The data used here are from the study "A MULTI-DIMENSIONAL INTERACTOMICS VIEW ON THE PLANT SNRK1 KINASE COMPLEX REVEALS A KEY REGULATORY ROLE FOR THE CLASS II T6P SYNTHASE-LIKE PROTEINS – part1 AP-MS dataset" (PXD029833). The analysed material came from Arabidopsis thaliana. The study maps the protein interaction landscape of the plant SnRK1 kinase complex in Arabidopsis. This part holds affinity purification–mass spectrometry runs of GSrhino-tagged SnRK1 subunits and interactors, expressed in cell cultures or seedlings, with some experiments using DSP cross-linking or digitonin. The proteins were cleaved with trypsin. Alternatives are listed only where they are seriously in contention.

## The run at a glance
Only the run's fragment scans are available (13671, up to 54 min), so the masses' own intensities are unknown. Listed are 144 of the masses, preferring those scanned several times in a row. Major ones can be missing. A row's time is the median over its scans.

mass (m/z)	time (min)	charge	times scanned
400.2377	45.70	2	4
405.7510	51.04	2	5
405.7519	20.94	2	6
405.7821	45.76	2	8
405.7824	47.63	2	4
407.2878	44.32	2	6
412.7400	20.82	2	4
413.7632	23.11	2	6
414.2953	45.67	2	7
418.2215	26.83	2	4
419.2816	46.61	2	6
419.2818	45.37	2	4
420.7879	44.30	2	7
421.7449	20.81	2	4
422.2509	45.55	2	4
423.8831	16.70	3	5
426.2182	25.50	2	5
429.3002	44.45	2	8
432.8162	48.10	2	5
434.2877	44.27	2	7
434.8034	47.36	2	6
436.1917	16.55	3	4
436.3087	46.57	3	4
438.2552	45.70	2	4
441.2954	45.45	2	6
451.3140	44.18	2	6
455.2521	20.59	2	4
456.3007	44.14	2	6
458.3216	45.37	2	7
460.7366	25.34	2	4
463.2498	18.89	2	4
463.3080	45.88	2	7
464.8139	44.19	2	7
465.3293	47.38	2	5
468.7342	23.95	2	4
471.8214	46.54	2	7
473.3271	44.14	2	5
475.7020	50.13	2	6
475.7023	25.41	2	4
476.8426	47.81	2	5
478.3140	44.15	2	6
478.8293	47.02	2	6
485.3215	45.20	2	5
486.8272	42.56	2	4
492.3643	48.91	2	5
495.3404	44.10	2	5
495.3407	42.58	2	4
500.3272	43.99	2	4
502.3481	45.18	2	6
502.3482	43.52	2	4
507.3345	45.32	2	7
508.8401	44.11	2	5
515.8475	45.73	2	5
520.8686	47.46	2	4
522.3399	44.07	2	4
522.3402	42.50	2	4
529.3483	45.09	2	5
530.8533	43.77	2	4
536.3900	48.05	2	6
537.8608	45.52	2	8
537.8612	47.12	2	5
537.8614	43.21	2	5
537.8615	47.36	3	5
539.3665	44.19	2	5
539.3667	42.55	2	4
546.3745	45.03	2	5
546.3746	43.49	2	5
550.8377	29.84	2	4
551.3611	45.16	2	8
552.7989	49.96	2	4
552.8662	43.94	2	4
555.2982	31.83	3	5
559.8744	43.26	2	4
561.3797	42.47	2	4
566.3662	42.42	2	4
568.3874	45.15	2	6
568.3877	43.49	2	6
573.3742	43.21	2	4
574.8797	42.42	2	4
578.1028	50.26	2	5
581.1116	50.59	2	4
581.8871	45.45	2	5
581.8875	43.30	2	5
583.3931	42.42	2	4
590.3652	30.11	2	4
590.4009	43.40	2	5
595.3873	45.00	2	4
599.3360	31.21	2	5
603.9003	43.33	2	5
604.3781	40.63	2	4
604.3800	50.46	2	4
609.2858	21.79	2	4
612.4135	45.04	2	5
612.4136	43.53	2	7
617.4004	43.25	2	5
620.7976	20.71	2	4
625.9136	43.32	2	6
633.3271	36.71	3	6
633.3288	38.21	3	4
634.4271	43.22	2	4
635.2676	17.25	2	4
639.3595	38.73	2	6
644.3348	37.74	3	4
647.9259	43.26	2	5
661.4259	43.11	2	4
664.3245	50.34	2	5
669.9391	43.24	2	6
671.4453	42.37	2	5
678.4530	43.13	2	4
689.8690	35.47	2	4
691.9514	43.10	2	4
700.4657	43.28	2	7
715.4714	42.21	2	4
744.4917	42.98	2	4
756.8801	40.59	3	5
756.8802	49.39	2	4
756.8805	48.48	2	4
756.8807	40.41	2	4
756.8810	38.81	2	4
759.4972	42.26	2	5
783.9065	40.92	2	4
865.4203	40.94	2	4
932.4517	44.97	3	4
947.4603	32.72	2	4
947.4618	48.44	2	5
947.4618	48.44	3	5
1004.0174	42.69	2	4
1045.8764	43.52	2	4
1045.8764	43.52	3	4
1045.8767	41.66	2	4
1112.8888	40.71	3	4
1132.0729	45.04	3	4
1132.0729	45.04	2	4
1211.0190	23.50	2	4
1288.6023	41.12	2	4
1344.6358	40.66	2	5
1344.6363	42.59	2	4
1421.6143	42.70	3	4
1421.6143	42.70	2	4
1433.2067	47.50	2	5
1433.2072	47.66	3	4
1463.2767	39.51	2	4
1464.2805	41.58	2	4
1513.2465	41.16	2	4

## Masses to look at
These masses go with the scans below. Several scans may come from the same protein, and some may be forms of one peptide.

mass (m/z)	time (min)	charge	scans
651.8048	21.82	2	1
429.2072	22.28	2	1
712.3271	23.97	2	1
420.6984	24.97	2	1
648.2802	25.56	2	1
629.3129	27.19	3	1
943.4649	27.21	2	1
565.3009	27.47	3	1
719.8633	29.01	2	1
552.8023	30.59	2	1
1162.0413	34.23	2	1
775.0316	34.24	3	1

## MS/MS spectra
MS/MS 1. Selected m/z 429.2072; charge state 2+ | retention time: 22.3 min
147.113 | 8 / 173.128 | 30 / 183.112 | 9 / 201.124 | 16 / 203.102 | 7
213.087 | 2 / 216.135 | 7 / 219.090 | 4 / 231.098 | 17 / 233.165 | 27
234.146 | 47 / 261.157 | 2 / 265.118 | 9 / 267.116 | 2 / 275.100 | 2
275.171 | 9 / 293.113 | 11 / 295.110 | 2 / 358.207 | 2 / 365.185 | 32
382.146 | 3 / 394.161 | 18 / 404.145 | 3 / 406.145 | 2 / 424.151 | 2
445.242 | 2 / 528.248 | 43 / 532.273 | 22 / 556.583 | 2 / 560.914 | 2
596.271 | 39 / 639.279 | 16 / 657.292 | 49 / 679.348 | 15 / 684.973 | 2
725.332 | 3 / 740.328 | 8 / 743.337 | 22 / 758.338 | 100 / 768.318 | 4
Labelled peaks:
- 147.11: y1 +K
- 234.15: y2 +S
- 365.19: y3 +M
- 528.25: y4 +Y
- 657.29: y5 +E
- 758.34: y6 +T
- 201.12: b2 +VT
- 216.14: y2-H2O
- 639.28: y5-H2O
- 740.33: y6-H2O
- 183.11: b2-H2O
- 173.13: a2
- 203.10: internal TE-CO
- 213.09: internal TE-H2O
- 231.10: internal TE
- 265.12: internal EY-CO
- 267.12: internal YM-CO
- 293.11: internal EY
- 295.11: internal YM
- 382.15: internal YMS
- 394.16: internal TEY
- 406.15: internal EYM-H2O
- 424.15: internal EYM
Proposed peptide: VTEYMSK, 99%
Protein: Splicing factor Cactin (CTN, F4I2J8)

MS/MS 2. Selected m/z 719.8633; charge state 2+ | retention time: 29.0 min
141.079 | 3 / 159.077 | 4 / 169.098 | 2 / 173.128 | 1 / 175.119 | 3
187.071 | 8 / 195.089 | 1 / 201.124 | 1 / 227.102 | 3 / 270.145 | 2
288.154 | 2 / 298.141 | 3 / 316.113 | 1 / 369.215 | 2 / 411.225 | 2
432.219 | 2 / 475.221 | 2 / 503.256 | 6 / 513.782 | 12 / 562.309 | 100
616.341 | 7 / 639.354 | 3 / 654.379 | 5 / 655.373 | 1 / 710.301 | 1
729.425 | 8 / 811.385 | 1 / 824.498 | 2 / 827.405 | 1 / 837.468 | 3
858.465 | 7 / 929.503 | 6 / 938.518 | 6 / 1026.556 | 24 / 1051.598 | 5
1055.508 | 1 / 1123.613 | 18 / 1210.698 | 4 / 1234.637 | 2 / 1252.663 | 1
Labelled peaks:
- 175.12: y1 +R
- 432.22: y3 +QE
- 503.26: y4 +A
- 616.34: y5 +L
- 729.43: y6 +L
- 858.47: y7 +E
- 929.50: y8 +A
- 1026.56: y9 +P
- 513.78: y9^2
- 1123.61: y10 +P
- 562.31: y10^2
- 187.07: b2 +GE
- 316.11: b3 +E
- 710.30: b7
- 1234.64: y11-H2O
- 159.08: a2
- 169.10: internal PA
- 227.10: internal EP
- 298.14: internal PAE
- 411.23: internal PAEL
Proposed peptide: GEEPPAELLAQER, 99%
Protein: Splicing factor Cactin (CTN, F4I2J8)

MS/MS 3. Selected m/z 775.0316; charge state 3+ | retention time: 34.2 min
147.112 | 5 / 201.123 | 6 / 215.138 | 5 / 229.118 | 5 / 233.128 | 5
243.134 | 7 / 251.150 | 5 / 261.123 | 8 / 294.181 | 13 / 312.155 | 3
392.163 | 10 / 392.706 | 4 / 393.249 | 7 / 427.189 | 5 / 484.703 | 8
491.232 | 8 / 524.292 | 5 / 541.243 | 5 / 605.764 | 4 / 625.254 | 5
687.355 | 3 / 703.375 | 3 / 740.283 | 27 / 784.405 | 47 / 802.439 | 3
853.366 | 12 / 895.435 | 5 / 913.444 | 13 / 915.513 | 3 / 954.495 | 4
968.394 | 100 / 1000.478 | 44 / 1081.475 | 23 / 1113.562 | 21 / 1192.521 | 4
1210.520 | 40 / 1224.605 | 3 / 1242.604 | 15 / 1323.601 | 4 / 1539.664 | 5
Labelled peaks:
- 147.11: y1 +K
- 294.18: y2 +F
- 393.25: y3 +V
- 524.29: y4 +M
- 687.36: y5 +Y
- 784.41: y6 +P
- 392.71: y6^2
- 913.44: y7 +E
- 1000.48: y8 +S
- 1113.56: y9 +L
- 1242.60: y10 +E
- 251.15: b2 +HL
- 625.25: b6
- 740.28: b7 +D
- 853.37: b8 +L
- 427.19: b8^2
- 968.39: b9 +D
- 484.70: b9^2
- 1081.48: b10 +I
- 541.24: b10^2
- 1210.52: b11 +E
- 605.76: b11^2
- 1323.60: b12 +L
- 1539.66: b14 +SE
- 895.44: y7-H2O
- 1224.61: y10-H2O
- 201.12: internal LS
- 215.14: internal IE-CO
- 229.12: internal LD
- 233.13: internal PY-CO
- 243.13: internal IE
- 261.12: internal PY
- 392.16: internal PYM
- 491.23: internal PYMV
Proposed peptide: HLDGSDDLDIELSEPYMVFK, 99%
Protein: Splicing factor Cactin (CTN, F4I2J8)

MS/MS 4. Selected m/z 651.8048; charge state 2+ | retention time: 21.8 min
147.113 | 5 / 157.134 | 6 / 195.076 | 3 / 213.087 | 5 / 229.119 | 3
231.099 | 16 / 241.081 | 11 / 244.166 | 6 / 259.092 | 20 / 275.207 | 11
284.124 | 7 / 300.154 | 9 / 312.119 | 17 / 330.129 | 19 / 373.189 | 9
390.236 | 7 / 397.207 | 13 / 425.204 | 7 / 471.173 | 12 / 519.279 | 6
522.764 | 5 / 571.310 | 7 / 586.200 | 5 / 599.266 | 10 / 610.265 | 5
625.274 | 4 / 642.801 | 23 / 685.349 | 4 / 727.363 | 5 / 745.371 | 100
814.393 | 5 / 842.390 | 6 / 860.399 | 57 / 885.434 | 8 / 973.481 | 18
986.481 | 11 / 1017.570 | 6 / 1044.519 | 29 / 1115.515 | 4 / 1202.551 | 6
Labelled peaks:
- 147.11: y1 +K
- 275.21: y2 +K
- 390.24: y3 +D
- 519.28: y4 +E
- 745.37: y6 +PE
- 373.19: y6^2
- 860.40: y7 +D
- 973.48: y8 +I
- 1044.52: y9 +A
- 522.76: y9^2
- 259.09: b2 +EE
- 330.13: b3 +A
- 727.36: y6-H2O
- 842.39: y7-H2O
- 241.08: b2-H2O
- 312.12: b3-H2O
- 425.20: b4-H2O
- 231.10: a2
- 642.80: precursor-H2O^2
- 213.09: internal DP
- 229.12: internal ID
- 300.15: internal AID
- 397.21: internal AIDP
- 471.17: internal DPEE
- 599.27: internal PEEDK
Proposed peptide: EEAIDPEEDKK, 99%
Protein: Splicing factor Cactin (CTN, F4I2J8)

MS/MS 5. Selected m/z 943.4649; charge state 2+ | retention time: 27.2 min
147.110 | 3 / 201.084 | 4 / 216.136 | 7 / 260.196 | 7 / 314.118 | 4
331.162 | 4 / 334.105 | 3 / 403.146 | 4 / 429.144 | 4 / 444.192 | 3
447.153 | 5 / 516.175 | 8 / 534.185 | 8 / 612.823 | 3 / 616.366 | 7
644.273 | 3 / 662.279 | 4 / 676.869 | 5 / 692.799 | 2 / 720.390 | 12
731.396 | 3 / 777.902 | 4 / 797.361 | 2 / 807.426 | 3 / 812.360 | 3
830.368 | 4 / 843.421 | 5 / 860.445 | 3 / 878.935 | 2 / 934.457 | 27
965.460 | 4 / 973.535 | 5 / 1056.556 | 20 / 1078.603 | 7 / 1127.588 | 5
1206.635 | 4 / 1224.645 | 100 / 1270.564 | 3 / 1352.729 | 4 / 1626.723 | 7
Labelled peaks:
- 147.11: y1 +K
- 260.20: y2 +L
- 616.37: y5 +NLE
- 731.40: y6 +D
- 860.45: y7 +E
- 1056.56: y9 +PV
- 1127.59: y10 +A
- 1224.65: y11 +P
- 612.82: y11^2
- 1352.73: y12 +K
- 676.87: y12^2
- 720.39: y13^2 +S
- 777.90: y14^2 +D
- 843.42: y15^2 +M
- 878.94: y16^2 +A
- 201.08: b2 +EA
- 447.15: b4 +MD
- 534.19: b5 +S
- 662.28: b6 +K
- 830.37: b8 +PA
- 1270.56: b12
- 692.80: b13^2 +N
- 1626.72: b15 +LE
- 1206.64: y11-H2O
- 314.12: b3-H2O
- 429.14: b4-H2O
- 516.18: b5-H2O
- 644.27: b6-H2O
- 812.36: b8-H2O
- 934.46: precursor-H2O^2
- 331.16: internal DSK
- 334.11: internal MDS
Proposed peptide: EAMDSKPAPVEDNLELK, 99%
Protein: Splicing factor Cactin (CTN, F4I2J8)

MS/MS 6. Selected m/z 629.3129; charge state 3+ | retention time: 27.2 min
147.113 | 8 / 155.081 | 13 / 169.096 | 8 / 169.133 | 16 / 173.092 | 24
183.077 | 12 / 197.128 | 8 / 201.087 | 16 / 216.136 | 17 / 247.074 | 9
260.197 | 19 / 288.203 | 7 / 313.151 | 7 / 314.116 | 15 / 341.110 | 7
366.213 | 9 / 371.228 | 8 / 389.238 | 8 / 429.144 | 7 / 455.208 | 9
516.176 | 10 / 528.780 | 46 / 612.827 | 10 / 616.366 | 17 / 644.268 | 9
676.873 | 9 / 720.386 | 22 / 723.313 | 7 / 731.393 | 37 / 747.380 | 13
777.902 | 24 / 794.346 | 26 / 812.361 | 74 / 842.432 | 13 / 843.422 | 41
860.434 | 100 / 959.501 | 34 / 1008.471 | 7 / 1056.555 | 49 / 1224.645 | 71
Same neutral mass as scan 5, in a different charge state and at about the same time. The peaks in common include that scan's y7, y9, y11, y11^2, y12^2, y13^2, y14^2 and y15^2.
Labelled peaks:
- 147.11: y1 +K
- 260.20: y2 +L
- 389.24: y3 +E
- 616.37: y5 +NL
- 731.39: y6 +D
- 860.43: y7 +E
- 959.50: y8 +V
- 1056.56: y9 +P
- 528.78: y9^2
- 1224.65: y11 +PA
- 612.83: y11^2
- 676.87: y12^2 +K
- 720.39: y13^2 +S
- 777.90: y14^2 +D
- 843.42: y15^2 +M
- 201.09: b2 +EA
- 371.23: y3-H2O
- 183.08: b2-H2O
- 314.12: b3-H2O
- 429.14: b4-H2O
- 516.18: b5-H2O
- 644.27: b6-H2O
- 812.36: b8-H2O
- 455.21: b9-H2O^2
- 1008.47: b10-H2O
- 173.09: a2
- 169.10: internal PA
- 169.13: internal PV-CO
- 197.13: internal PV
- 216.14: internal SK
- 247.07: internal MD
Proposed peptide: EAMDSKPAPVEDNLELK, 99%
Protein: Splicing factor Cactin (CTN, F4I2J8)

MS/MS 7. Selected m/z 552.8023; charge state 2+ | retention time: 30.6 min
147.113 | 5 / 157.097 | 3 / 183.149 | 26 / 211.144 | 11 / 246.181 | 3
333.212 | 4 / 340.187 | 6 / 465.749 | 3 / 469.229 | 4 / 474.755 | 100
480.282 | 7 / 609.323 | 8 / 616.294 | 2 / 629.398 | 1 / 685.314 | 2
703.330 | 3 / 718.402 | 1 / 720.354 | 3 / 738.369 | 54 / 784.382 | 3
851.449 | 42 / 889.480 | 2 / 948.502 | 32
Labelled peaks:
- 147.11: y1 +K
- 246.18: y2 +V
- 333.21: y3 +S
- 480.28: y4 +F
- 609.32: y5 +E
- 738.37: y6 +E
- 851.45: y7 +L
- 948.50: y8 +P
- 474.76: y8^2
- 157.10: b2 +GV
- 720.35: y6-H2O
- 465.75: y8-H2O^2
- 183.15: internal PL-CO
- 211.14: internal PL
- 340.19: internal PLE
- 469.23: internal PLEE
- 616.29: internal PLEEF
- 703.33: internal PLEEFS
Proposed peptide: GVPLEEFSVK, 99%
Protein: Splicing factor Cactin (CTN, F4I2J8)

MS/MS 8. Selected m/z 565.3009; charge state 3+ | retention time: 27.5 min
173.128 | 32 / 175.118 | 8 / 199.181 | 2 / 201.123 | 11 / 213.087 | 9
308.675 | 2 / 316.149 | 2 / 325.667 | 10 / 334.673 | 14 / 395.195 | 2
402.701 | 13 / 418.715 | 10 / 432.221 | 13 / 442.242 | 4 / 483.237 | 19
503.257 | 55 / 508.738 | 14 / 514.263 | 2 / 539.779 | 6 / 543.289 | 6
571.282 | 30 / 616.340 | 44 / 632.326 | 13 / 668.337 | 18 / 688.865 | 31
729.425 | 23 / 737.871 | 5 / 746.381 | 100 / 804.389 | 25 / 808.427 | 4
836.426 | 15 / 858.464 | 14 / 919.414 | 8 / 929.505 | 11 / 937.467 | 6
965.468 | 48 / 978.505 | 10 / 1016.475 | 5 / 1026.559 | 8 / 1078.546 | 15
Relative to scan 2, this peptide measures about 255.17 Da heavier. The peaks in common include scan 2's y1, y3, y4, y5, y6, y7, y8 and y9. Moved by the same mass: that scan's b2 to 442.24 (b4 here), b3 to 571.28 (b5 here), b7 to 965.47 (b9 here).
Labelled peaks:
- 175.12: y1 +R
- 432.22: y3 +QE
- 503.26: y4 +A
- 616.34: y5 +L
- 308.68: y5^2
- 729.43: y6 +L
- 858.46: y7 +E
- 929.51: y8 +A
- 1026.56: y9 +P
- 442.24: b4
- 571.28: b5 +E
- 668.34: b6 +P
- 334.67: b6^2
- 836.43: b8 +PA
- 418.72: b8^2
- 965.47: b9 +E
- 483.24: b9^2
- 1078.55: b10 +L
- 539.78: b10^2
- 325.67: b6-H2O^2
- 543.29: a5
- 808.43: a8
- 937.47: a9
- 395.20: internal EPPA
Proposed peptide: VRGEEPPAELLAQER, 99%
Protein: Splicing factor Cactin (CTN, F4I2J8)

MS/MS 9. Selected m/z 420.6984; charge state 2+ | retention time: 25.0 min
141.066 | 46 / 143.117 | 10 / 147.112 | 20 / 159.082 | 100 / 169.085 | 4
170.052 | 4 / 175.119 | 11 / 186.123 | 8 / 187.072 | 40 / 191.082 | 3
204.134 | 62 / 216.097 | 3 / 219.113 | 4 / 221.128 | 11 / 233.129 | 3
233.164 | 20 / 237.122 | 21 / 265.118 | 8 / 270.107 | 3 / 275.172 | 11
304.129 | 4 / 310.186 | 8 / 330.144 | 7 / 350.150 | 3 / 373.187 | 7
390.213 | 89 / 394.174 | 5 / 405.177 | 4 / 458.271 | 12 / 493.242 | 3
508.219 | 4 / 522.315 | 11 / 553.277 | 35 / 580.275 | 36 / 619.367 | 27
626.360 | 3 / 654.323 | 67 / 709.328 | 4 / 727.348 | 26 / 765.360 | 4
Labelled peaks:
- 147.11: y1 +K
- 204.13: y2 +G
- 390.21: y3 +W
- 553.28: y4 +Y
- 654.32: y5 +T
- 187.07: b2 +GE
- 186.12: y2-H2O
- 373.19: y3-NH3
- 765.36: y6-H2O
- 270.11: b3-H2O
- 237.12: internal TY-CO
- 265.12: internal TY
- 350.15: internal YW
- 508.22: internal TYWG
Proposed peptide: GETYWGK, 99%
Protein: hypothetical protein (AT9943_LOCUS12798, A0A7G2EVC9)
Probably co-isolated: IFSSMAGK/2 at m/z 420.72, with y3 275.17, y5 493.24, y6 580.28, y7 727.35

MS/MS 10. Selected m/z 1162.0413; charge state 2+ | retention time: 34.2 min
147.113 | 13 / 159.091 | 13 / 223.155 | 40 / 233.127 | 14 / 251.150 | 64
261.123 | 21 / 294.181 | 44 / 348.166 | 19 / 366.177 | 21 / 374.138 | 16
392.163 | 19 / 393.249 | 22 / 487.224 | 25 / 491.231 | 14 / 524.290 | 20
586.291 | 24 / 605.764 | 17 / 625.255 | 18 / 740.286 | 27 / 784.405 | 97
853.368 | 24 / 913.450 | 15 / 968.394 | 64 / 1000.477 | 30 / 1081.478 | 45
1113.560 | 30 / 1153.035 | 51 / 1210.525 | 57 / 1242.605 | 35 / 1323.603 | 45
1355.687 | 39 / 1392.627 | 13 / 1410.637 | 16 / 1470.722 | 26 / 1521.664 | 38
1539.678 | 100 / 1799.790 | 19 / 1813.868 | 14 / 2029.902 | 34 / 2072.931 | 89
The same neutral mass as scan 3, at another charge and at about the same time. The peaks in common include scan 3's y2, y3, y4, y6, y7, y8, y9 and y10.
Labelled peaks:
- 147.11: y1 +K
- 294.18: y2 +F
- 393.25: y3 +V
- 524.29: y4 +M
- 784.41: y6 +PY
- 913.45: y7 +E
- 1000.48: y8 +S
- 1113.56: y9 +L
- 1242.61: y10 +E
- 1355.69: y11 +I
- 1470.72: y12 +D
- 1813.87: y15 +DDL
- 2072.93: y18 +DGS
- 251.15: b2 +HL
- 366.18: b3 +D
- 625.26: b6 +GSD
- 740.29: b7 +D
- 853.37: b8 +L
- 968.39: b9 +D
- 1081.48: b10 +I
- 1210.53: b11 +E
- 605.76: b11^2
- 1323.60: b12 +L
- 1410.64: b13 +S
- 1539.68: b14 +E
- 1799.79: b16 +PY
- 2029.90: b18 +MV
- 348.17: b3-H2O
- 1392.63: b13-H2O
- 1521.66: b14-H2O
- 223.16: a2
- 1153.04: precursor-H2O^2
- 233.13: internal PY-CO
- 261.12: internal PY
- 392.16: internal PYM
- 491.23: internal PYMV
Proposed peptide: HLDGSDDLDIELSEPYMVFK, 99%
Protein: Splicing factor Cactin (CTN, F4I2J8)

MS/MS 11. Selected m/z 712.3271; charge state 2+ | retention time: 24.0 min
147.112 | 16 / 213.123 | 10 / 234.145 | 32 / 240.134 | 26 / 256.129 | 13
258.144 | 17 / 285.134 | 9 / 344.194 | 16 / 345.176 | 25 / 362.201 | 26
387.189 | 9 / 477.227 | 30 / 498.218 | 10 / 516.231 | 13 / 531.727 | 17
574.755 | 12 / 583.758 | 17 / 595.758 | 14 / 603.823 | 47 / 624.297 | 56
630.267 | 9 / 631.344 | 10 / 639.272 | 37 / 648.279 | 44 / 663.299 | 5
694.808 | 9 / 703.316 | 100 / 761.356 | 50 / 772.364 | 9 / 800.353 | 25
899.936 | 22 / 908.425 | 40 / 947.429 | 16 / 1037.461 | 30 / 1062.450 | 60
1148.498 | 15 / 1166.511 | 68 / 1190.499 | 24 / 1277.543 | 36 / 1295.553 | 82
Labelled peaks:
- 147.11: y1 +K
- 234.15: y2 +S
- 362.20: y3 +Q
- 477.23: y4 +D
- 624.30: y5 +F
- 761.36: y6 +H
- 908.43: y7 +F
- 1037.46: y8 +E
- 1166.51: y9 +E
- 583.76: y9^2
- 1295.55: y10 +E
- 648.28: y10^2
- 258.14: b2 +KE
- 387.19: b3 +E
- 516.23: b4 +E
- 663.30: b5 +F
- 800.35: b6 +H
- 947.43: b7 +F
- 1062.45: b8 +D
- 531.73: b8^2
- 1190.50: b9 +Q
- 595.76: b9^2
- 1277.54: b10 +S
- 639.27: b10^2
- 344.19: y3-H2O
- 345.18: y3-NH3
- 1148.50: y9-H2O
- 574.76: y9-H2O^2
- 240.13: b2-H2O
- 498.22: b4-H2O
- 630.27: b10-H2O^2
- 772.36: a6
- 703.32: precursor-H2O^2
- 285.13: internal FH
Proposed peptide: KEEEFHFDQSK, 99%
Protein: Splicing factor Cactin (CTN, F4I2J8)

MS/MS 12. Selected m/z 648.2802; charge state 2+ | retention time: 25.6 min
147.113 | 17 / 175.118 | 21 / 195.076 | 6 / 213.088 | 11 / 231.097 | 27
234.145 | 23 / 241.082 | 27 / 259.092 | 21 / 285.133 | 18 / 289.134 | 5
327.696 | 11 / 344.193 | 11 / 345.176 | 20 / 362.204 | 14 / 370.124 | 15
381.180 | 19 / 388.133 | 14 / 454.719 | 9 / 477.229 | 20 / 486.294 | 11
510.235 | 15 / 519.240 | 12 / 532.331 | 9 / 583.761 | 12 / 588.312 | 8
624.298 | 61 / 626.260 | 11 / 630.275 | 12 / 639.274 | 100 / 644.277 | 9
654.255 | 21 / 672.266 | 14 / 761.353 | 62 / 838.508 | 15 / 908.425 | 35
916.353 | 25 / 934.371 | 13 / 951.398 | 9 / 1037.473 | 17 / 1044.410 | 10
Compared with scan 11, this peptide measures about 128.09 Da lighter. Shared peaks include that scan's y2, y3, y4, y5, y6, y7, y8 and y9^2. Moved by the same mass: scan 11's b3 to 259.09 (b2 here), b4 to 388.13 (b3 here), b6 to 672.27 (b5 here), b8 to 934.37 (b7 here).
Labelled peaks:
- 147.11: y1 +K
- 234.15: y2 +S
- 362.20: y3 +Q
- 477.23: y4 +D
- 624.30: y5 +F
- 761.35: y6 +H
- 381.18: y6^2
- 908.43: y7 +F
- 454.72: y7^2
- 1037.47: y8 +E
- 519.24: y8^2
- 583.76: y9^2 +E
- 259.09: b2 +EE
- 388.13: b3 +E
- 672.27: b5 +FH
- 934.37: b7 +FD
- 344.19: y3-H2O
- 345.18: y3-NH3
- 510.24: y8-H2O^2
- 241.08: b2-H2O
- 370.12: b3-H2O
- 654.26: b5-H2O
- 916.35: b7-H2O
- 1044.41: b8-H2O
- 231.10: a2
- 639.27: precursor-H2O^2
- 285.13: internal FH
Proposed peptide: EEEFHFDQSK, 99%
Protein: Splicing factor Cactin (CTN, F4I2J8)

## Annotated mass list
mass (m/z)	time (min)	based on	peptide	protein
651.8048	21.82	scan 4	EEAIDPEEDKK	CTN
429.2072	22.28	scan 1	VTEYMSK	CTN
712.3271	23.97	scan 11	KEEEFHFDQSK	CTN
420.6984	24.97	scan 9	GETYWGK	hypothetical protein (A0A7G2EVC9)
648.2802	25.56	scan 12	EEEFHFDQSK	CTN
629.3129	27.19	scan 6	EAMDSKPAPVEDNLELK	CTN
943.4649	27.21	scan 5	EAMDSKPAPVEDNLELK	CTN
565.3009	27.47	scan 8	VRGEEPPAELLAQER	CTN
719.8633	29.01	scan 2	GEEPPAELLAQER	CTN
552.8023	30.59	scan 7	GVPLEEFSVK	CTN
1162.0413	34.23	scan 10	HLDGSDDLDIELSEPYMVFK	CTN
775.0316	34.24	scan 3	HLDGSDDLDIELSEPYMVFK	CTN

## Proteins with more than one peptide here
- Scans 1, 2, 3, 4, 5, 6, 7, 8, 10, 11 and 12: 9 peptides of Splicing factor Cactin (CTN, F4I2J8). These scans cover residues 90-96, 146-155, 207-217, 238-257, 357-371, 517-527 and 546-562 of its 716 residues.